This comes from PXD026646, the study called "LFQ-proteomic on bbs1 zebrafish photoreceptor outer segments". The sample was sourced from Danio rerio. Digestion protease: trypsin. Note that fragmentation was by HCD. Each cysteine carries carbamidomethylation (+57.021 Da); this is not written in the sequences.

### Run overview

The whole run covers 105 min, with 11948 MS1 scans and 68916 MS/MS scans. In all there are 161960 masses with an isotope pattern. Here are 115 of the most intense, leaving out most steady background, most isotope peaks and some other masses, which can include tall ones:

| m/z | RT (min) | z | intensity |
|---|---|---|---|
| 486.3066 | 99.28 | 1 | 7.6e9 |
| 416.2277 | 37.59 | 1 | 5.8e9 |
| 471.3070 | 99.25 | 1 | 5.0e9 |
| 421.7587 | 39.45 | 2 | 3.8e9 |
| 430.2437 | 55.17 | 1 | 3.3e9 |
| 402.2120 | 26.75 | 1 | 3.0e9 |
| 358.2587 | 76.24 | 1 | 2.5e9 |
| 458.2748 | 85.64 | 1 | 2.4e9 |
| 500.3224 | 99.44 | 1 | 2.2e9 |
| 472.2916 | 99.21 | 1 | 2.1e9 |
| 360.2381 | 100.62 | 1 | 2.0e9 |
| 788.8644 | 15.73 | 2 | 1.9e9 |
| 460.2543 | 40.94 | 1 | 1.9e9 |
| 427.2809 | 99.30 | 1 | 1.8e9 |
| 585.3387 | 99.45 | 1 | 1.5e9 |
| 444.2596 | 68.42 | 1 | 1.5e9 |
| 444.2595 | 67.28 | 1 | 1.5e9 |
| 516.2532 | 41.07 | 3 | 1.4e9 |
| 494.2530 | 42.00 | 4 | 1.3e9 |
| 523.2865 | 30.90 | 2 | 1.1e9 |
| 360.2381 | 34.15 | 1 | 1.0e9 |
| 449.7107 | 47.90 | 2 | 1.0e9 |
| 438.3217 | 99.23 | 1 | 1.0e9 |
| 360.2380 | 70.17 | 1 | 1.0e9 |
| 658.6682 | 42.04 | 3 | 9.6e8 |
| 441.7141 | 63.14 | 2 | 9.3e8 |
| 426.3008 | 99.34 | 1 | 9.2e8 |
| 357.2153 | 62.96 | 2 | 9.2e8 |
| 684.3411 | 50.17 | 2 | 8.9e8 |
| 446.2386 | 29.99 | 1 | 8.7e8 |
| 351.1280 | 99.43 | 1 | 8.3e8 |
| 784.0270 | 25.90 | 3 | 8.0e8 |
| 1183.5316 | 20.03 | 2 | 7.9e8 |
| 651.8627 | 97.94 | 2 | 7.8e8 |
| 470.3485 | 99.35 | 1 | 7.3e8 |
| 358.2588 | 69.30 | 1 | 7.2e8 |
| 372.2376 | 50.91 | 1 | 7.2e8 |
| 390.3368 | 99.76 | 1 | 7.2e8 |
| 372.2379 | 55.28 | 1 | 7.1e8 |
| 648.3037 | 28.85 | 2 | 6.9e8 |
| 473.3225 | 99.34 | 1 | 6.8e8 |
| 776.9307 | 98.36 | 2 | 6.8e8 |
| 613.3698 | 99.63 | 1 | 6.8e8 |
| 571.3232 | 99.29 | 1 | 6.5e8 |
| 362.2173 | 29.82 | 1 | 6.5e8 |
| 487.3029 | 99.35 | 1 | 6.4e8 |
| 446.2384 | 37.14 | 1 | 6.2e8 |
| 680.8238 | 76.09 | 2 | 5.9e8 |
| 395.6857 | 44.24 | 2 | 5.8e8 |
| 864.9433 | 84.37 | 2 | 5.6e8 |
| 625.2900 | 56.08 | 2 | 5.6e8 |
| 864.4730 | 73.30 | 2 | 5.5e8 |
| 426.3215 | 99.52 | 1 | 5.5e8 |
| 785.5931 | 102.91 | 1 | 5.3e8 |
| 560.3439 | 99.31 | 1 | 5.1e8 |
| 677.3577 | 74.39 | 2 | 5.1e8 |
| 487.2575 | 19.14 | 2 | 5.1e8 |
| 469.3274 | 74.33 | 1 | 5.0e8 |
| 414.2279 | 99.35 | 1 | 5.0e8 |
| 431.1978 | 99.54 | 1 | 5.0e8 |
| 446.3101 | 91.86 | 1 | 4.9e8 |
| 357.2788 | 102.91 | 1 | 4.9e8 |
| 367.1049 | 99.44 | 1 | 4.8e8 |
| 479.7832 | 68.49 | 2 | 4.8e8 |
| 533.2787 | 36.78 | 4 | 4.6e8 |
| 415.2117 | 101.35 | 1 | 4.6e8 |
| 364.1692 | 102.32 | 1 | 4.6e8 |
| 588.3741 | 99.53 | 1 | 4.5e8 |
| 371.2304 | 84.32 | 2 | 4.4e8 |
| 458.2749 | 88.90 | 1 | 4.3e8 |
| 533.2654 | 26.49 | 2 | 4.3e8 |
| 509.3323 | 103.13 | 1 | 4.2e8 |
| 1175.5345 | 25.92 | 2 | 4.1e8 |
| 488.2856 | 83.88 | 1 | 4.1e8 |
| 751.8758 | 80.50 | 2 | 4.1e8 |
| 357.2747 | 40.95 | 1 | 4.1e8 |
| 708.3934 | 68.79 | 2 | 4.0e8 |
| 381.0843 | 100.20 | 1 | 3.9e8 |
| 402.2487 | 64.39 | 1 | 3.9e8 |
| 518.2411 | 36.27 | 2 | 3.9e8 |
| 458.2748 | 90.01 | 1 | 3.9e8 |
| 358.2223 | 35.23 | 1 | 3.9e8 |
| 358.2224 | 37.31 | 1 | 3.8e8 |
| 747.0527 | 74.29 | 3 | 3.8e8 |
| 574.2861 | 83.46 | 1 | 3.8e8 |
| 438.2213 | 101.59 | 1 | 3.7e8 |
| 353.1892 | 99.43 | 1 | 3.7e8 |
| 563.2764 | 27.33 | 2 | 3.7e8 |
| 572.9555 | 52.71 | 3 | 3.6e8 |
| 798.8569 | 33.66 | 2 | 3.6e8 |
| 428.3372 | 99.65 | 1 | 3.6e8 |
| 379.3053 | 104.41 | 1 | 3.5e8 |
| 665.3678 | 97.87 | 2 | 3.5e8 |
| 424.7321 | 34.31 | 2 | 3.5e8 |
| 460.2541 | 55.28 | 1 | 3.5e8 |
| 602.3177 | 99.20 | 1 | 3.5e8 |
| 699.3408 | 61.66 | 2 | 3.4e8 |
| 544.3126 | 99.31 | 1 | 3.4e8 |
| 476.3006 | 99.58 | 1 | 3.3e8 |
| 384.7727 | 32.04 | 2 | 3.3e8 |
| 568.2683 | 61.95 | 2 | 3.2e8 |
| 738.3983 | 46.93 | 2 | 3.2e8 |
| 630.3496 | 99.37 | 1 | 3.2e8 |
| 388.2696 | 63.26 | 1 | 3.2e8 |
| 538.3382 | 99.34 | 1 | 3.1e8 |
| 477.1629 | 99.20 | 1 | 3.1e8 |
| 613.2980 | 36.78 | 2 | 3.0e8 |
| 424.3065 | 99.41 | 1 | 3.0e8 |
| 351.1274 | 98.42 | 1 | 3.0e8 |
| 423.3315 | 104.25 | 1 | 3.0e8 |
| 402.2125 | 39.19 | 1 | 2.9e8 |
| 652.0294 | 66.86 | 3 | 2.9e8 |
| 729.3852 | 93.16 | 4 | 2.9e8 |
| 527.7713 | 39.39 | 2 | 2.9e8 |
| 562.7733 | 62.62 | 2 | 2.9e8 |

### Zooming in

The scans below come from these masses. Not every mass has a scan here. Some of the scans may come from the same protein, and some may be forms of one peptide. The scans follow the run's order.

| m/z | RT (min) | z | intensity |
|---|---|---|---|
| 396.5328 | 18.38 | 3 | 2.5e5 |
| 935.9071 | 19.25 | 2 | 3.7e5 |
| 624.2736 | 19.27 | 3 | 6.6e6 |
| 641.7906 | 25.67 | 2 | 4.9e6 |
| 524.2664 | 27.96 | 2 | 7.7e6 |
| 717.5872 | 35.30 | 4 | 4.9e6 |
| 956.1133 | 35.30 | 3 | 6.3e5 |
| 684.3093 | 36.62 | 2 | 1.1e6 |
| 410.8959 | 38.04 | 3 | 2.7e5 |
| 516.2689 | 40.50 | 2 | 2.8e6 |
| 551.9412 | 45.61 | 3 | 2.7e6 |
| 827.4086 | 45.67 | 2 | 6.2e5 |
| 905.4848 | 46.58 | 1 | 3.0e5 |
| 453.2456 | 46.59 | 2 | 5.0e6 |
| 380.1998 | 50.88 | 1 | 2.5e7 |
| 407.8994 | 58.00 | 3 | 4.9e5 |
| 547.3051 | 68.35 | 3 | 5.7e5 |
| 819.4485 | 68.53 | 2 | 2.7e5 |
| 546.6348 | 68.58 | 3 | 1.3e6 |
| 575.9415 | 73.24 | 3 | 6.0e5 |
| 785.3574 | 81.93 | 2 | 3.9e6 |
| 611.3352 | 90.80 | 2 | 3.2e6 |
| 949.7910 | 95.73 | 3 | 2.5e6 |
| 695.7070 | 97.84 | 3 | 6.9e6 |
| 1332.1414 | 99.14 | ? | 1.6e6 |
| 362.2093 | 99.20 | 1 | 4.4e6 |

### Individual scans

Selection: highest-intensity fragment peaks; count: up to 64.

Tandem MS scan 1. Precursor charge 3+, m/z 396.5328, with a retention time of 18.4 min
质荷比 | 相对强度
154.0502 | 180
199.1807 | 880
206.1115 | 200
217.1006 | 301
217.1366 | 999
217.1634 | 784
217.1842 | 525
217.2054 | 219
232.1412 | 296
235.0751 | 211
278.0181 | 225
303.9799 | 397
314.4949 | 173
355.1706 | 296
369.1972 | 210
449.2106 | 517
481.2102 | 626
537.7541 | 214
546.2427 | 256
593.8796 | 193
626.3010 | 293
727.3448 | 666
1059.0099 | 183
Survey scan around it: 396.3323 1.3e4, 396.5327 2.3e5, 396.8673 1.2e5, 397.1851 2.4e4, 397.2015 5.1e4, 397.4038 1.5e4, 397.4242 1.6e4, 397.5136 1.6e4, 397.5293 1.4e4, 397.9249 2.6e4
ID: LLSM(ox)TQEHGR (0.99)
Assignments:
y2	232.14
y3	369.20
y5	626.30
y6	727.34
y8^2+	481.21
y9^2+	537.75
y6-18^2+	355.17
y8-64^2+	449.21
a2	199.18

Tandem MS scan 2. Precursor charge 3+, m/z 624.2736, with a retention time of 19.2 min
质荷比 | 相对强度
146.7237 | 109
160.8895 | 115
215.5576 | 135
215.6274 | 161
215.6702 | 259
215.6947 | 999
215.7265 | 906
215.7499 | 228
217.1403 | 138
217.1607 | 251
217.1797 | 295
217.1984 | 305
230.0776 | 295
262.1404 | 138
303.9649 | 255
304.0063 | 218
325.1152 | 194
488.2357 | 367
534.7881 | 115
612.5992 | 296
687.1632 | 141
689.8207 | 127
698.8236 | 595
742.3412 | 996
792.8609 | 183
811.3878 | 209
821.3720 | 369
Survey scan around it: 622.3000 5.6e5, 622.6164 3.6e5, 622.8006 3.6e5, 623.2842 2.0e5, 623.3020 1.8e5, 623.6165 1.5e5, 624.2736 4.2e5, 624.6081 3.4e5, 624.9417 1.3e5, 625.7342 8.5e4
ID: DNGTSGEENRPPEPEDK (0.90)
Assignments:
y2	262.14
y4	488.24
y7	811.39
y12^2+	698.82
y13^2+	742.34
y14^2+	792.86
y15^2+	821.37
b2	230.08
y12-18^2+	689.82

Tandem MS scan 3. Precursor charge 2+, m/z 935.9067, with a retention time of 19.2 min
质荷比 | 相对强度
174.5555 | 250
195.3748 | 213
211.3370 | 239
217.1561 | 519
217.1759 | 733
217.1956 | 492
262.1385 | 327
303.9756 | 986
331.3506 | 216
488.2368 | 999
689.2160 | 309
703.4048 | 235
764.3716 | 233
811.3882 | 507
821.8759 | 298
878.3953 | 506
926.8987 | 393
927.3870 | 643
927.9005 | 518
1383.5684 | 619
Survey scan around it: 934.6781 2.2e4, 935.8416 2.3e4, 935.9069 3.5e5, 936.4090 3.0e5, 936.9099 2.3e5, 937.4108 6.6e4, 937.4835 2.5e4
Same neutral mass as scan 2, in a different charge state and at about the same time. The peaks in common include scan 2's y2, y4 and y7.
ID: DNGTSGEENRPPEPEDK (0.90)
Assignments:
y2	262.14
y4	488.24
y7	811.39
y16^2+	878.40
b13	1383.57
prec-18^2+	926.90
prec-17^2+	927.39

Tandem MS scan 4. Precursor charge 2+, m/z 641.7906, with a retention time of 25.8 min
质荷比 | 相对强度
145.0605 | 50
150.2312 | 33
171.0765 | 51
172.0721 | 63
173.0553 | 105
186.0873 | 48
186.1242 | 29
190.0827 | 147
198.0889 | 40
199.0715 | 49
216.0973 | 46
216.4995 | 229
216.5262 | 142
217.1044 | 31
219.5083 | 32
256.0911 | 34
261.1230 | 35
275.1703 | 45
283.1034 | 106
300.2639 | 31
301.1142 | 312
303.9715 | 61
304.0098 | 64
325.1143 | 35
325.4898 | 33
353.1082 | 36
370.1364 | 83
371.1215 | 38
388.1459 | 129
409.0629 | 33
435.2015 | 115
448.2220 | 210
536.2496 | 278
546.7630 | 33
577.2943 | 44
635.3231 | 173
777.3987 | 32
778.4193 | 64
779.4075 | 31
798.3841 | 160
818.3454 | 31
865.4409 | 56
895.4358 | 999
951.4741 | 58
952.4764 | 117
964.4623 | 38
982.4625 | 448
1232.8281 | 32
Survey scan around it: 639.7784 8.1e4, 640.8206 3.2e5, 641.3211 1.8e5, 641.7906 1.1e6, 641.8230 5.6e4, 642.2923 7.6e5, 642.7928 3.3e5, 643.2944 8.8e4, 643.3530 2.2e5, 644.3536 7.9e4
ID: DGQSPYVTCGAK (0.99)
Assignments:
y3	275.17
y4	435.20
y5	536.25
y6	635.32
y7	798.38
y8	895.44
y8^2+	448.22
y9	982.46
b2	173.06
b3	301.11
b4	388.15
y9-18	964.46
y10-18^2+	546.76
b3-18	283.10
b4-18	370.14
b4-17	371.12
a2	145.06
int GQ	186.09
int QS-18	198.09
int QS	216.10
int PY	261.12

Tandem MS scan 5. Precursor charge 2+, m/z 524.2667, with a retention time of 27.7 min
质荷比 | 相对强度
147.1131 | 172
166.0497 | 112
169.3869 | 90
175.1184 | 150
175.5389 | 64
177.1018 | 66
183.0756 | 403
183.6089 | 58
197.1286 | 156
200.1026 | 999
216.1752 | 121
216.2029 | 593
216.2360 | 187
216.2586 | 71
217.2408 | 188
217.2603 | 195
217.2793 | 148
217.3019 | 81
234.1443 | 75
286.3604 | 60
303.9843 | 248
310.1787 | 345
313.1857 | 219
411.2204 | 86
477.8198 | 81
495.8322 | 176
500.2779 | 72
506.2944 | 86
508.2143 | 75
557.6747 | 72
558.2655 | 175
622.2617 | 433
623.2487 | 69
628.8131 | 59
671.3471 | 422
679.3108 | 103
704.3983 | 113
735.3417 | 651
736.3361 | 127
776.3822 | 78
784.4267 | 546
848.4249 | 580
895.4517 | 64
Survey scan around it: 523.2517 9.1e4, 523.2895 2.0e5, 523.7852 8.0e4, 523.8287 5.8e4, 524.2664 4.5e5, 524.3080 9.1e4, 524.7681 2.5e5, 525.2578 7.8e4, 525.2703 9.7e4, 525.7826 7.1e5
ID: AQILNDM(ox)AR (0.99)
Assignments:
y1	175.12
y4	508.21
y5	622.26
y6	735.34
y7	848.42
b2	200.10
b3	313.19
y6-64	671.35
y7-64	784.43
b2-17	183.08

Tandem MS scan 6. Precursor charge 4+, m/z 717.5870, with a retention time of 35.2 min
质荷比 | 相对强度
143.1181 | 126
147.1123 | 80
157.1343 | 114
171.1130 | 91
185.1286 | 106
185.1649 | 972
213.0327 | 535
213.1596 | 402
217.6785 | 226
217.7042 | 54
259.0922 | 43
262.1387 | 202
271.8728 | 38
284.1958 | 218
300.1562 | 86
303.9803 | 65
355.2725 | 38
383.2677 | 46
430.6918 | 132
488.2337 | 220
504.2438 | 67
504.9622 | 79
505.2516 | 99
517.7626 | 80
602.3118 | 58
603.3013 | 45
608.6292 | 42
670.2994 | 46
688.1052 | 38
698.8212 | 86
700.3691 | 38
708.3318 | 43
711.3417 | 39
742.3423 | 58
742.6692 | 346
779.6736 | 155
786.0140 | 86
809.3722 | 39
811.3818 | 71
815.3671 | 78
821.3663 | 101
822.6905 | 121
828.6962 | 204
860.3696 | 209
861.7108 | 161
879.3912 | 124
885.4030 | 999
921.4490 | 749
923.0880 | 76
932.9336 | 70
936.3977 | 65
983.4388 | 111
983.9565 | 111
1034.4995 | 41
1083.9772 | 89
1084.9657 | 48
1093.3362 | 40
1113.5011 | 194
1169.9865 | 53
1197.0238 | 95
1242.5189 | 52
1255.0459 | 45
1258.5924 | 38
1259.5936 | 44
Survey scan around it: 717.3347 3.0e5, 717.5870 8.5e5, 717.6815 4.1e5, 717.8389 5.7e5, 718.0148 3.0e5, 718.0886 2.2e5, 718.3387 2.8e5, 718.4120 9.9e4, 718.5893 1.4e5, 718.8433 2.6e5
ID: VIAVEEPEKDN(deam)GTSGEENRPPEPEDK picked at isotope +1 (0.90)
Assignments:
y1	147.11
y2	262.14
y4	488.23
y7	811.38
y11^2+	670.30
y12^2+	698.82
y13^2+	742.34
y15^2+	821.37
y17^2+	936.40
y20^2+	1113.50
y20^3+	742.67
y22^2+	1242.52
y22^3+	828.70
y23^3+	861.71
y24^3+	885.40
y25^3+	923.09
b2	213.16
b3	284.20
b4	383.27
a2	185.16
a4	355.27
int AV-28	143.12
int IA-28	157.13
int AV	171.11
int IA	185.13
int EE	259.09
int AVE	300.16

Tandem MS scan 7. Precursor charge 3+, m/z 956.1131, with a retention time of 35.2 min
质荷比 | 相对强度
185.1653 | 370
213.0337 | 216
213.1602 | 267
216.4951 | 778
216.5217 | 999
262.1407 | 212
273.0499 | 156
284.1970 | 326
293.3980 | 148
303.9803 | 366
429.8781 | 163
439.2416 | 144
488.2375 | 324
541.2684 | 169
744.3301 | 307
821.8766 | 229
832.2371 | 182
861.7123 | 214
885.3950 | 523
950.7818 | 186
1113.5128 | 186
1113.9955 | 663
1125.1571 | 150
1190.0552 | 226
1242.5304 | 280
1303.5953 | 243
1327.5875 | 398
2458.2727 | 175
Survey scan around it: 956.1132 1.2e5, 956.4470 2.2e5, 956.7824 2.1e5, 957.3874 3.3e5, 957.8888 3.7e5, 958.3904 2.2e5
ID: VIAVEEPEKDN(deam)GTSGEENRPPEPEDK (0.70); or VIAVEEPEKDNGTSGEEN(deam)RPPEPEDK (0.15); or something else (0.15)
Assignments for the leading candidate:
y2	262.14
y4	488.24
y9^2+	541.27
y22^2+	1242.53
y23^3+	861.71
y24^2+	1327.59
y24^3+	885.40
b2	213.16
b3	284.20
b22^2+	1190.06
a2	185.17

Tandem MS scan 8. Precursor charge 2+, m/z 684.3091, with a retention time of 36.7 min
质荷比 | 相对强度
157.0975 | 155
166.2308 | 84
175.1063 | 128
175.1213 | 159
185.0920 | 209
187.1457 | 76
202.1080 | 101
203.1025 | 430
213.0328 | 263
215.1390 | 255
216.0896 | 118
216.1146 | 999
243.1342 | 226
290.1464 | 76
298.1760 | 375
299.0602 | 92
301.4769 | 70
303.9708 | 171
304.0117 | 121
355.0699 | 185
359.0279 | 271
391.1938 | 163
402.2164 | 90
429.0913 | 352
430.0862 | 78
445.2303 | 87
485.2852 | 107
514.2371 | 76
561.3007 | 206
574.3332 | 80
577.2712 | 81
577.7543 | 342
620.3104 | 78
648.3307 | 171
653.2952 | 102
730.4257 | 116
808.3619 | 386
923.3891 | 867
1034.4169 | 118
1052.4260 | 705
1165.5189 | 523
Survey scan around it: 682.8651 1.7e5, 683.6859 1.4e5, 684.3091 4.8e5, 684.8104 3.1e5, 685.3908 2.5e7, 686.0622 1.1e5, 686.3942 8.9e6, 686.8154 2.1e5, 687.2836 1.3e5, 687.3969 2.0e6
ID: TTLEDCSGLTDR (0.99)
Assignments:
y1	175.12
y2	290.15
y3	391.19
y5	561.30
y6	648.33
y7	808.36
y8	923.39
y9	1052.43
y10	1165.52
b2	203.10
b4	445.23
y9-18	1034.42
b2-18	185.09
b3-18	298.18
a2	175.11
int TL-28	187.15
int TL	215.14
int LE	243.13

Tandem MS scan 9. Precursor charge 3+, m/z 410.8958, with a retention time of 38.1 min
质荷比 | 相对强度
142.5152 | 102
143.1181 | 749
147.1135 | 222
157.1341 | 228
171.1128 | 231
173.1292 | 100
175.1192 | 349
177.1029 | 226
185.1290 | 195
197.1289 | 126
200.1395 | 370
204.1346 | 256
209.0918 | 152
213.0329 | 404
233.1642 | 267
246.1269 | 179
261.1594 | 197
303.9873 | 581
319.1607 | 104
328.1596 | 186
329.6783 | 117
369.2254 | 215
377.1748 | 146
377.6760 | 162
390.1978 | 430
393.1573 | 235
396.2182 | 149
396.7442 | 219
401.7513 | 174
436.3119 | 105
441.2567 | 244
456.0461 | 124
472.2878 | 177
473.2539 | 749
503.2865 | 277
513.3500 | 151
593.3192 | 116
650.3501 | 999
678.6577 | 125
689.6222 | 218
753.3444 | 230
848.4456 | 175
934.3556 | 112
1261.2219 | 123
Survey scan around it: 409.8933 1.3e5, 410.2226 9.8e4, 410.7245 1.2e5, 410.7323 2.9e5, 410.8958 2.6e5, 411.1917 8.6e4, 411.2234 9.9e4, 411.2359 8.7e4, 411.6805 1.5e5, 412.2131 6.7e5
ID: LATPGMM(ox)IRPK (0.55); or LATPGM(ox)MIRPK (0.25); or something else (0.20)
Assignments for the leading candidate:
y1	147.11
y4	513.35
y6^2+	396.22
y7	848.45
y8^2+	473.25
b2	185.13
y8-64^2+	441.26
a2	157.13

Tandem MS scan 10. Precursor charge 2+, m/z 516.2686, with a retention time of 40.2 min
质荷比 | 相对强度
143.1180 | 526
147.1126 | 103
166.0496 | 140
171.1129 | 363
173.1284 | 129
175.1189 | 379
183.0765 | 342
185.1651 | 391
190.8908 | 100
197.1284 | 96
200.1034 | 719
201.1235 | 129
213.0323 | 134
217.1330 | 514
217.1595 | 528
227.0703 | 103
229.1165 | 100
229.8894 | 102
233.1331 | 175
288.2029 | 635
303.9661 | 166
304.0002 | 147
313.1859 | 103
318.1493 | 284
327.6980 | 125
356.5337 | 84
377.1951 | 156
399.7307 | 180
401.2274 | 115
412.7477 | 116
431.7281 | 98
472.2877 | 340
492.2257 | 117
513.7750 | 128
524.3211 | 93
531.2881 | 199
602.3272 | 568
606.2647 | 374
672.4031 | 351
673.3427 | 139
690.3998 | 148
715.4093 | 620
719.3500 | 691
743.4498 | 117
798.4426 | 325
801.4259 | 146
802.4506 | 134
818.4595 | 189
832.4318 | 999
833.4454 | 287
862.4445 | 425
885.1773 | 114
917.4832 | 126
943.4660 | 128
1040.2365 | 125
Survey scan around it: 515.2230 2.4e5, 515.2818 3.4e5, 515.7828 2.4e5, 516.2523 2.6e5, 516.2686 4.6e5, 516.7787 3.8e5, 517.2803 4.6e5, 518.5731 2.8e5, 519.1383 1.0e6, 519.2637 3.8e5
Relative to scan 5, the neutral mass is about 16.00 Da lighter. Recurring here: scan 5's b2, b3 and y1. Moved by the same mass: scan 5's y4 to 492.23, y5 to 606.26, y6 to 719.35, y7 to 832.43.
ID: AQILNDMAR (0.99)
Assignments:
y1	175.12
y3	377.20
y4	492.23
y5	606.26
y6	719.35
y7	832.43
b2	200.10
b3	313.19
y8-17	943.47
b2-17	183.08
Likely co-fragmented peptide: AVM(ox)LAQDIR, charge 2, m/z 516.78; its peaks: b2 171.11, y2 288.20, b3 318.15, y4 531.29, y5 602.33, y6 715.41, y7 862.44

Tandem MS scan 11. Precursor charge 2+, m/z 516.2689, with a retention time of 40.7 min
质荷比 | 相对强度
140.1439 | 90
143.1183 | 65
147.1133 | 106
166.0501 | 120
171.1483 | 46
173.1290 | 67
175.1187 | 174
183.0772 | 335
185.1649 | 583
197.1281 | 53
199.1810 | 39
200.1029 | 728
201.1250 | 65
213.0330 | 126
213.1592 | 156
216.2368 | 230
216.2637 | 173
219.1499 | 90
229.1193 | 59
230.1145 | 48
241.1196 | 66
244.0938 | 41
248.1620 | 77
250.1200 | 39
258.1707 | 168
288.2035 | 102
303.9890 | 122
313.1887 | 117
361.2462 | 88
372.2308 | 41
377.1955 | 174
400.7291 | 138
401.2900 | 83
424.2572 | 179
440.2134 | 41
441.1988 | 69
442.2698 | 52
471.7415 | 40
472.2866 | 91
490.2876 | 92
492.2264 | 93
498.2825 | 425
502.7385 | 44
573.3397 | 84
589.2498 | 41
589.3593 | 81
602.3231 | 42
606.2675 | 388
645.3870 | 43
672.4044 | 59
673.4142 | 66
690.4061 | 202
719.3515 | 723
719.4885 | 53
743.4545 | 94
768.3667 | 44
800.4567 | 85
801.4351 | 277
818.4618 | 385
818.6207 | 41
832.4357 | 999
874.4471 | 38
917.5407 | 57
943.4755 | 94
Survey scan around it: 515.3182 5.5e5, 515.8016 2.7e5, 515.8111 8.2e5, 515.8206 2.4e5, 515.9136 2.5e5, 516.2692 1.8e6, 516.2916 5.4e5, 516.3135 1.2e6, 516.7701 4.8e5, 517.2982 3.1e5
The same precursor as scan 10. The peaks in common include that scan's b2, b3, y1, y3, y4, y5, y6 and y7.
ID: AQILNDMAR (0.99)
Assignments:
y1	175.12
y3	377.20
y4	492.23
y5	606.27
y6	719.35
y7	832.44
b2	200.10
b3	313.19
y5-17	589.25
y8-17	943.48
y8-18^2+	471.74
b2-17	183.08
b7-18	768.37

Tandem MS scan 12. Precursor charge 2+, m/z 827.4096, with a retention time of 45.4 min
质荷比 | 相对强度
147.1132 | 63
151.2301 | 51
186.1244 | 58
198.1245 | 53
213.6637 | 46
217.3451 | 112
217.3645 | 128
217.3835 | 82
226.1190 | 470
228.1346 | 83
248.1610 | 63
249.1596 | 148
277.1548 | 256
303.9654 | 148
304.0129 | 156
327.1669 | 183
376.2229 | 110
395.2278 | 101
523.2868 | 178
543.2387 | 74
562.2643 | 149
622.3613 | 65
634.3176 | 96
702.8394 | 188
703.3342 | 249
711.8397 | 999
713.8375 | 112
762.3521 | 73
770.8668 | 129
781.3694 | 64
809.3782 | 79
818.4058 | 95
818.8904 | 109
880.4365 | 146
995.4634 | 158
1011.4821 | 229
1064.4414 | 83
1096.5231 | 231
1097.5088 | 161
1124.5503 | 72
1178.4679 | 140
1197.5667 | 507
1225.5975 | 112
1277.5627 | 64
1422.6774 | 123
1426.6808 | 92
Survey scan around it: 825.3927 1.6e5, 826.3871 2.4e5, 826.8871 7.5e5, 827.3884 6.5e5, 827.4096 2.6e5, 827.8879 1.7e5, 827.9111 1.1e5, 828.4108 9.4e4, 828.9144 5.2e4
ID: INSNTITEFSERDK (0.99)
Assignments:
y1	147.11
y5	634.32
y6	781.37
y8	1011.48
y9	1124.55
y10	1225.60
y12	1426.68
y12^2+	713.84
y13^2+	770.87
b2	228.13
y13-17^2+	762.35
prec-18^2+	818.41
prec-17^2+	818.89
Likely co-fragmented peptide: ETPQTTDEEVGAFTK, charge 2, m/z 826.89; its peaks: y2 248.16, y3 395.23, y5 523.29, y8 880.44, y9 995.46, y10 1096.52, y11 1197.57, y13 1422.68

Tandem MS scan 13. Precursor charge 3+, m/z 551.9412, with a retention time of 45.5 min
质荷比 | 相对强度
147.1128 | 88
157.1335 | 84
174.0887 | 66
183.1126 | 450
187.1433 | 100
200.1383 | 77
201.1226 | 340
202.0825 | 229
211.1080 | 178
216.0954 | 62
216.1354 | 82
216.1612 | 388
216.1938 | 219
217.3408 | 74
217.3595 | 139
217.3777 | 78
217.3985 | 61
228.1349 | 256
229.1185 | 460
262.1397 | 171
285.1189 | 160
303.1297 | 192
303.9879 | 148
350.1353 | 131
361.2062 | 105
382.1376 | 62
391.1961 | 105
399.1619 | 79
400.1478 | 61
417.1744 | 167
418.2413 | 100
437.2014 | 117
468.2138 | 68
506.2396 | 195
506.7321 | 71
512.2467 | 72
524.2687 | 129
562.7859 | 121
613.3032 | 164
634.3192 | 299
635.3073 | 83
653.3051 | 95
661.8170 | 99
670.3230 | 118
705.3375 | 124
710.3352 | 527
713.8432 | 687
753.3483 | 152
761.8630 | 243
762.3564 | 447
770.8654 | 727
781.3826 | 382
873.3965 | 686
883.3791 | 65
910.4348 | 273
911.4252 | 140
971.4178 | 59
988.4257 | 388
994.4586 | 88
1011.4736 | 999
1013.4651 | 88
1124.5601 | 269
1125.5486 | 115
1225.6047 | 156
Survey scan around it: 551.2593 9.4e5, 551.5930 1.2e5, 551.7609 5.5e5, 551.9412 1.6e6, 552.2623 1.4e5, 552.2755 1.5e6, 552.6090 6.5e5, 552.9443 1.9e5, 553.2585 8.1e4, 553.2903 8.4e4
The same neutral mass as scan 12, at another charge and at about the same time. Recurring here: that scan's y1, y5, y6, y8, y9, y10, y12^2+ and y13^2+.
ID: INSNTITEFSERDK (0.99)
Assignments:
y1	147.11
y2	262.14
y3	418.24
y5	634.32
y6	781.38
y6^2+	391.20
y7	910.43
y8	1011.47
y8^2+	506.24
y9	1124.56
y9^2+	562.79
y10	1225.60
y10^2+	613.30
y11^2+	670.32
y12^2+	713.84
y13^2+	770.87
b2	228.13
y11-17^2+	661.82
y12-17^2+	705.34
y13-18^2+	761.86
y13-17^2+	762.36
b2-17	211.11
b5-18	512.25
a2	200.14
int NS-28	174.09
int NS	202.08
int SNT-18	285.12
int SNT	303.13
int NSNT	417.17

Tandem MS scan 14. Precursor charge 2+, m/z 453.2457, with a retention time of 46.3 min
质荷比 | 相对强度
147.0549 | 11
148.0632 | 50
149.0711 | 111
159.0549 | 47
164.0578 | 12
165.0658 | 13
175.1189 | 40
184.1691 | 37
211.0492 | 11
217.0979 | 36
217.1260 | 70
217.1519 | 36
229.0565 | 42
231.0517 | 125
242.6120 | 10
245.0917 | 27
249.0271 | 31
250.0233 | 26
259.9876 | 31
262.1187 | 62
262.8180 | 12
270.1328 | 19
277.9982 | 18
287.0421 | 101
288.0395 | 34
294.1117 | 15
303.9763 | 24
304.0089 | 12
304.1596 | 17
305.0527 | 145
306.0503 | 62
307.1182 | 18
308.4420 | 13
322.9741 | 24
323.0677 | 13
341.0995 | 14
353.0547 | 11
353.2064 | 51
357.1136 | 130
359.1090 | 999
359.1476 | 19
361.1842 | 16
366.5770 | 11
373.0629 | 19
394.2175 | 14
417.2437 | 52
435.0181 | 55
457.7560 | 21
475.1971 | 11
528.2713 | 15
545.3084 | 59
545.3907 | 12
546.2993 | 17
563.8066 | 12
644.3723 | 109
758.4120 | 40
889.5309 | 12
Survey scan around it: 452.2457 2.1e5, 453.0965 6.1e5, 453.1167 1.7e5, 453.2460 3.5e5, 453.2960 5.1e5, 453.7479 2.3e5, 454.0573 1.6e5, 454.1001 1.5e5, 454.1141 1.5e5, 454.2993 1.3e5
ID: FNVQLER (0.90)
Assignments:
y1	175.12
y2	304.16
y3	417.24
y4	545.31
y5	644.37
y6	758.41
b2	262.12
b3	361.18
y4-17	528.27
b2-17	245.09

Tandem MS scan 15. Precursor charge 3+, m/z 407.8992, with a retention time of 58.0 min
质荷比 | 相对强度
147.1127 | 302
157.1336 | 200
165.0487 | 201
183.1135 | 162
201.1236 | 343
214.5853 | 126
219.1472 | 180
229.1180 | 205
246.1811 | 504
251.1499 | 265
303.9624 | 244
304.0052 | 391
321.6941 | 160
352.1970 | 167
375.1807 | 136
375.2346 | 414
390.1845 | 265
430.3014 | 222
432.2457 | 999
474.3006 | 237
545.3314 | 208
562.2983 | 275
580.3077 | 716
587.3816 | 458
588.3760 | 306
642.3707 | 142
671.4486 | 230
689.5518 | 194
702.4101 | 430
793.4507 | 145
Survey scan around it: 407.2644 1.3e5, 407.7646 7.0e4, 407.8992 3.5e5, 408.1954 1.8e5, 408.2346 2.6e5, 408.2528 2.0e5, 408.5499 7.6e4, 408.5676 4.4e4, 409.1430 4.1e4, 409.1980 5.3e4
ID: IHTLDPLGEVK (0.99)
Assignments:
y1	147.11
y2	246.18
y4	432.25
y5	545.33
y6^2+	321.69
b2	251.15
b3	352.20
b5	580.31
b5-18	562.30
int LD-28	201.12
int LD	229.12

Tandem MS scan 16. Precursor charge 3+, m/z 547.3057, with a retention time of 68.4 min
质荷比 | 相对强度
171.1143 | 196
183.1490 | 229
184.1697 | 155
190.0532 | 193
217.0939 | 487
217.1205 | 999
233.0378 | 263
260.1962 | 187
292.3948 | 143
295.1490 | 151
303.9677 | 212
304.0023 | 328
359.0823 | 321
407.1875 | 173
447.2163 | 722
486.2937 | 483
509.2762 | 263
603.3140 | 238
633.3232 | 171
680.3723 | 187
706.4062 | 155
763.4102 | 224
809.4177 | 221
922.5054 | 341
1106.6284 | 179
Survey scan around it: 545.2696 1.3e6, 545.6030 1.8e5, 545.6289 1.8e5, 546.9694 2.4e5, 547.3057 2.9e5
ID: LPTGYAIIEGHPELK picked at isotope +2 (0.99)
Assignments:
y2	260.20
y4	486.29
y6	680.37
y7	809.42
y8	922.51
y10	1106.63
b6	603.31
a2	183.15

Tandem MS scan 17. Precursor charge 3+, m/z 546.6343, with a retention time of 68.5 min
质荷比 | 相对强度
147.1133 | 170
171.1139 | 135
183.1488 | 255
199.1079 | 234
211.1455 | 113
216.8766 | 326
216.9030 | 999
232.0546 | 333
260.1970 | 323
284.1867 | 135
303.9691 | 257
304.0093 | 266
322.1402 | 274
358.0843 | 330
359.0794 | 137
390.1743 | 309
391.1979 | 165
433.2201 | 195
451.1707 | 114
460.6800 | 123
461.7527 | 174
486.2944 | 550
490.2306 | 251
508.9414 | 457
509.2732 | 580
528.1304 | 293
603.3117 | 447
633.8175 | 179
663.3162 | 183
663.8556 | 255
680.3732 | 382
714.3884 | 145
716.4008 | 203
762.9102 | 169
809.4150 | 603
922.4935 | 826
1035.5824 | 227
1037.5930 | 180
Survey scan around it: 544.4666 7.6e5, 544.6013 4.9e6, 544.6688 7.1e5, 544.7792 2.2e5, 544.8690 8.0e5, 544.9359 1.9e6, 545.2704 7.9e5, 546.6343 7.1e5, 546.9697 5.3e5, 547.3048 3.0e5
ID: LPTGYAIIEGHPELK (0.99)
Assignments:
y1	147.11
y2	260.20
y4	486.29
y6	680.37
y7	809.42
y8	922.49
y8^2+	461.75
y9	1035.58
y12^2+	663.86
y13^2+	714.39
y14^2+	762.91
y14^3+	508.94
b2	211.15
b6	603.31
b7	716.40
a2	183.15
int PT-28	171.11
int PT	199.11
int TGY	322.14
int PTGYA	490.23
y14^3+ iso1	509.27

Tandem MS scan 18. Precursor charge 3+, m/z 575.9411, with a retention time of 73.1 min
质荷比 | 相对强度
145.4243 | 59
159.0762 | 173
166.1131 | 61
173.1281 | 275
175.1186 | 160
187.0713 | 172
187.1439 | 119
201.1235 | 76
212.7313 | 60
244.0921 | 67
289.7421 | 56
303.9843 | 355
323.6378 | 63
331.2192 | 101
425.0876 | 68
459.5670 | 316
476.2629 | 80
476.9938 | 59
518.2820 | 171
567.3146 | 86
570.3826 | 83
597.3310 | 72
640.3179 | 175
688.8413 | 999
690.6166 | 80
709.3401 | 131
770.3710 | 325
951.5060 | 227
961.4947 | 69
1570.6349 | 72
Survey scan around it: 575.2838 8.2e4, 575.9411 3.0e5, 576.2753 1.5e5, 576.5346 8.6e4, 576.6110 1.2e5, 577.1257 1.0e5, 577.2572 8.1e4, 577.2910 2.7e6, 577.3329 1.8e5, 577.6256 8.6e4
ID: GEYPEDIFSIEDRR (0.90)
Assignments:
y1	175.12
y2	331.22
y2^2+	166.11
y8^2+	518.28
y10^2+	640.32
y11^2+	688.84
y11^3+	459.57
y12^2+	770.37
b2	187.07
a2	159.08
int SI-28	173.13
int SI	201.12

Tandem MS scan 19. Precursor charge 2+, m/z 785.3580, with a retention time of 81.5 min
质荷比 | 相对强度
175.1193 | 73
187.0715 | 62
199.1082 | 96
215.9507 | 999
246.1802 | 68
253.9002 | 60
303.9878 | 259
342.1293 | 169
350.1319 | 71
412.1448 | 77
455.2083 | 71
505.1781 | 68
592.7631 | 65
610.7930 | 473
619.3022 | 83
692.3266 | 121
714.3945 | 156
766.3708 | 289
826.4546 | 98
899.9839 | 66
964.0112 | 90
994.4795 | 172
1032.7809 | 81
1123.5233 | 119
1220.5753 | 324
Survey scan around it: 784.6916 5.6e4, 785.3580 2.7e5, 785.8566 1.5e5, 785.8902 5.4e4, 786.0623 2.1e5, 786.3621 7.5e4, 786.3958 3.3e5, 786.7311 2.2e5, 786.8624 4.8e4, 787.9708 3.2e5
Against scan 18, the neutral mass is about 156.10 Da lighter. The peaks in common include that scan's b2 and y1. Shifted by that mass, divided by the ion's charge: scan 18's y11^2+ to 610.79 (y10^2+ here), y12^2+ to 692.33 (y11^2+ here).
ID: GEYPEDIFSIEDR (0.99)
Assignments:
y1	175.12
y5	619.30
y6	766.37
y8	994.48
y9	1123.52
y10	1220.58
y10^2+	610.79
y11^2+	692.33
b2	187.07
b3	350.13
int PED	342.13

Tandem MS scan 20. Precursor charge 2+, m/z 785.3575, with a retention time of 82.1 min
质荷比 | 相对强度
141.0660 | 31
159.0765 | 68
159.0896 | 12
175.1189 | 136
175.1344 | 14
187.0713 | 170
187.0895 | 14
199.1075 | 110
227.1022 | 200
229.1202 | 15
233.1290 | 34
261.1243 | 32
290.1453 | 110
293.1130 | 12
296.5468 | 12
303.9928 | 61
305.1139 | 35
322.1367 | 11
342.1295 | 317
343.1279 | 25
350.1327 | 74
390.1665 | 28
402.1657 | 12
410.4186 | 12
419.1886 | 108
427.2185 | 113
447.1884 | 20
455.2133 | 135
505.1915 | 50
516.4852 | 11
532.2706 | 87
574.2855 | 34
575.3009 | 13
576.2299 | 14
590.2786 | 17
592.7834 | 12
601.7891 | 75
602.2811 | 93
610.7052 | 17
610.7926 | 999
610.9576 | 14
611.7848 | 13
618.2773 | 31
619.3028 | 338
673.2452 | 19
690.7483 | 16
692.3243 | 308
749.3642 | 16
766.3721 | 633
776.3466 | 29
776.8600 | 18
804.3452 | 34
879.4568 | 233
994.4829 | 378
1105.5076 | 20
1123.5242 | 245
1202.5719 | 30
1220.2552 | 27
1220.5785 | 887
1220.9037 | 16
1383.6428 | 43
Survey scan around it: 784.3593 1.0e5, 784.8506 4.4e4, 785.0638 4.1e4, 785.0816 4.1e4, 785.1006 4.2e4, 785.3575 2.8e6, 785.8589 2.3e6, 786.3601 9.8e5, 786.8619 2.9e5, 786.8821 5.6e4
Same precursor as scan 19. Shared peaks include that scan's y1, y5, y6, y8, y9, y10, y10^2+ and y11^2+.
ID: GEYPEDIFSIEDR (0.99)
Assignments:
y1	175.12
y2	290.15
y3	419.19
y4	532.27
y5	619.30
y6	766.37
y7	879.46
y8	994.48
y9	1123.52
y10	1220.58
y10^2+	610.79
y11	1383.64
y11^2+	692.32
b2	187.07
b3	350.13
b4	447.19
b5	576.23
b7	804.35
y3-17	402.17
y5-17	602.28
y9-18	1105.51
y10-18	1202.57
y10-18^2+	601.79
b6-18	673.25
a2	159.08
a3	322.14
prec-18^2+	776.35
int PE-28	199.11
int PE	227.10
int DI	229.12
int YP-28	233.13
int YP	261.12
int EY	293.11
int PED	342.13
int EYP	390.17
int PEDI	455.21
int YPED	505.19

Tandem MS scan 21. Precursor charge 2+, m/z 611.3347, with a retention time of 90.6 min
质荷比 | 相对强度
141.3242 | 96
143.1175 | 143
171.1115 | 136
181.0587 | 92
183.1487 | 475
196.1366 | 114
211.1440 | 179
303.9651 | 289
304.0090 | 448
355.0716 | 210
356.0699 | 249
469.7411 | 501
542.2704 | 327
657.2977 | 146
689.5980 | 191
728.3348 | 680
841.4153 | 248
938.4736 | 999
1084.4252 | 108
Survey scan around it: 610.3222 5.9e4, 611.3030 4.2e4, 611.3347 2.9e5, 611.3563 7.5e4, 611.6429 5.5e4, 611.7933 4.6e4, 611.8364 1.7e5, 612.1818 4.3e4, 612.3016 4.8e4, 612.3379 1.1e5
ID: GLIPIADGFYR (0.99)
Assignments:
y4	542.27
y5	657.30
y6	728.33
y7	841.42
y8	938.47
y8^2+	469.74
b2	171.11
a2	143.12
int IP-28	183.15
int IP	211.14

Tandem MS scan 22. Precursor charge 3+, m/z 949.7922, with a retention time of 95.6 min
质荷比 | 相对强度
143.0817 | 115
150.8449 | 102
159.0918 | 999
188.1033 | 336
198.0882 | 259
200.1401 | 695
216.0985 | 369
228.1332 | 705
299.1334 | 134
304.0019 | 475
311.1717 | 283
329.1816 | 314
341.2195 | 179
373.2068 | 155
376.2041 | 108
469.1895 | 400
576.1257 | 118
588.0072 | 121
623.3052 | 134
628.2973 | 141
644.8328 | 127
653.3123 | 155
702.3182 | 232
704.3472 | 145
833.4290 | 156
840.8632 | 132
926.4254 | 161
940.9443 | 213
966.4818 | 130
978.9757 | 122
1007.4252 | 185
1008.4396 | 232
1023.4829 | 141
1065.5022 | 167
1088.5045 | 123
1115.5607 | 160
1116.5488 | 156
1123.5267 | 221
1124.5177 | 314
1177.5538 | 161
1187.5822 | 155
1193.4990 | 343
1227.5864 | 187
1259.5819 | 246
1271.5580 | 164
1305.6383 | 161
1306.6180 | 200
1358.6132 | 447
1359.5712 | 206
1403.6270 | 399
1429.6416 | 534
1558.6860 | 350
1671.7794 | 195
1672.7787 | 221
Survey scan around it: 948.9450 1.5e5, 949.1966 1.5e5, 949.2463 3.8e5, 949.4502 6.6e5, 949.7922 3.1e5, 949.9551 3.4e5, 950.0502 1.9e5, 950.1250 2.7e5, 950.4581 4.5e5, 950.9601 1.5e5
ID: NTIFQLM(ox)IHTLDPLGEGDDQSEQTK picked at isotope +1 (0.90)
Assignments:
y9	1007.43
y11	1193.50
y13	1403.63
y13^2+	702.32
y19^2+	1065.50
y22^2+	1259.58
b2	216.10
b3	329.18
y17-18^2+	926.43
y21-17^2+	1177.55
y22-64^2+	1227.59
b2-18	198.09
b3-18	311.17
a2	188.10

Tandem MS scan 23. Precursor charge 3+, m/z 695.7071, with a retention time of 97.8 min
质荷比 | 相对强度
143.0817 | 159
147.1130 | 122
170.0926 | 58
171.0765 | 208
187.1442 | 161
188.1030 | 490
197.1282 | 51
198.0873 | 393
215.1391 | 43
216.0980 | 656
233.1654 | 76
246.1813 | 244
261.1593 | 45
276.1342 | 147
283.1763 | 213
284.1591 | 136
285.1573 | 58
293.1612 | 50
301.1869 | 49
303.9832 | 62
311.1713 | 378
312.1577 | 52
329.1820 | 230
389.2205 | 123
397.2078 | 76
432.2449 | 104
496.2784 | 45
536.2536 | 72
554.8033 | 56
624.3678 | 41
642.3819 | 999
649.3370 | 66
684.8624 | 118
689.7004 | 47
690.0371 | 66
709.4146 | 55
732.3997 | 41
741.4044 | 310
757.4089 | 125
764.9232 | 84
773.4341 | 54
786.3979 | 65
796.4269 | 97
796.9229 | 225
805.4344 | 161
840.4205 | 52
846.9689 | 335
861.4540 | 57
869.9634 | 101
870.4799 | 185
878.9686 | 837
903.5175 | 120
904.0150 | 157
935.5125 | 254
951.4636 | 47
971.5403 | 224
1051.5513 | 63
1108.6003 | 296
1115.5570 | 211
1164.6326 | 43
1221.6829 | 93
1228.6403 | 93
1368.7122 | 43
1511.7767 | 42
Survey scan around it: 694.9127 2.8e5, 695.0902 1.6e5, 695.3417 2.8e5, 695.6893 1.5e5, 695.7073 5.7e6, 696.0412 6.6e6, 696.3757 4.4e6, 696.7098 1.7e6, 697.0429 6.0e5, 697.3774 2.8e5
Compared with scan 15, the neutral mass is about 863.42 Da heavier. Shared peaks include that scan's y1, y2 and y4.
ID: NTIFQLM(ox)IHTLDPLGEVK (0.99)
Assignments:
y1	147.11
y2	246.18
y4	432.24
y6	642.38
y7	757.41
y9	971.54
y10	1108.60
y10^2+	554.80
y11	1221.68
y12	1368.71
y12^2+	684.86
y13^2+	741.40
y14^2+	805.43
y15^2+	878.97
y16^2+	935.51
b2	216.10
b3	329.18
y6-18	624.37
y13-18^2+	732.40
y14-64^2+	773.43
y14-18^2+	796.43
y14-17^2+	796.92
y15-64^2+	846.97
y15-18^2+	869.96
y16-64^2+	903.52
b2-18	198.09
b3-18	311.17
b3-17	312.16
a2	188.10
a3	301.19
prec-18^3+	689.70
prec-17^3+	690.04
int TI-28	187.14
int TI-18	197.13
int TI	215.14
int IF-28	233.17
int IF	261.16
int FQ	276.13
int IFQ	389.22
int PLGE	397.21
int PLGEV	496.28
int FQLM(ox)	536.25
y16-64^2+ iso1	904.02

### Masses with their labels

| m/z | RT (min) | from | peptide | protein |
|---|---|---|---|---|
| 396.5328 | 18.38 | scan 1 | LLSM(ox)TQEHGR | D-serine dehydratase (A0AB13A9S2) |
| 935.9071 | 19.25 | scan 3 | DNGTSGEENRPPEPEDK | slc24a1 |
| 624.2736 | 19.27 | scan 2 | DNGTSGEENRPPEPEDK | slc24a1 |
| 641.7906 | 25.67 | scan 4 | DGQSPYVTCGAK | atp1b2a |
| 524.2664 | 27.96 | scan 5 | AQILNDM(ox)AR | slc24a1 |
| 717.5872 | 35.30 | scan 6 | VIAVEEPEKDN(deam)GTSGEENRPPEPEDK picked at isotope +1 | slc24a1 |
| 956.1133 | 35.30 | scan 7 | VIAVEEPEKDN(deam)GTSGEENRPPEPEDK (site uncertain) | slc24a1 |
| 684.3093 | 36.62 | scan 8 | TTLEDCSGLTDR | atp1b2a |
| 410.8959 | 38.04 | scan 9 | LATPGMM(ox)IRPK (uncertain) | atp1b2a, if the peptide is right |
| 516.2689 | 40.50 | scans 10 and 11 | AQILNDMAR | slc24a1 |
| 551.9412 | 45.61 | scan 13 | INSNTITEFSERDK | atp1b2a |
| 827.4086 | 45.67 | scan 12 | INSNTITEFSERDK | atp1b2a |
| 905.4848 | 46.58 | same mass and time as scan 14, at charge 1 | FNVQLER | slc24a1 |
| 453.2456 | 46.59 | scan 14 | FNVQLER | slc24a1 |
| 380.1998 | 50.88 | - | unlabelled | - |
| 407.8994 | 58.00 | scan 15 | IHTLDPLGEVK | slc24a1 |
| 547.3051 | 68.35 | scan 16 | LPTGYAIIEGHPELK picked at isotope +2 | D-serine dehydratase (A0AB13A9S2) |
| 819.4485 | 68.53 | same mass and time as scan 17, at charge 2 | LPTGYAIIEGHPELK | D-serine dehydratase (A0AB13A9S2) |
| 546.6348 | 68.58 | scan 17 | LPTGYAIIEGHPELK | D-serine dehydratase (A0AB13A9S2) |
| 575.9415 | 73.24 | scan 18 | GEYPEDIFSIEDRR | slc24a1 |
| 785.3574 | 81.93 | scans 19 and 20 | GEYPEDIFSIEDR | slc24a1 |
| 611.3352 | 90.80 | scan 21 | GLIPIADGFYR | ttyh1 |
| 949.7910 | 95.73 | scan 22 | NTIFQLM(ox)IHTLDPLGEGDDQSEQTK picked at isotope +1 | a variant or close relative of slc24a1 |
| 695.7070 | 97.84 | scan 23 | NTIFQLM(ox)IHTLDPLGEVK | slc24a1 |
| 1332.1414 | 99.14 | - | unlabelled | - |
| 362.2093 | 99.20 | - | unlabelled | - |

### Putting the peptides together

- Scans 1, 16 and 17: 2 peptides of D-serine dehydratase (zgc:162816, A0AB13A9S2). These scans cover residues 294-318 of its 372 residues.
- Scans 2, 3, 5, 6, 7, 10, 11, 14, 15, 18, 19, 20, 22 and 23: 9 peptides of Sodium/potassium/calcium exchanger 1 (slc24a1, A0A8M9Q2S5) or of its close relatives.
- Scans 4, 8, 12 and 13: 3 peptides of Sodium/potassium-transporting ATPase subunit beta (atp1b2a, A0A8M9PKU7). These scans cover residues 152-163, 189-200 and 267-280 of its 293 residues. Scan 9 may belong here too.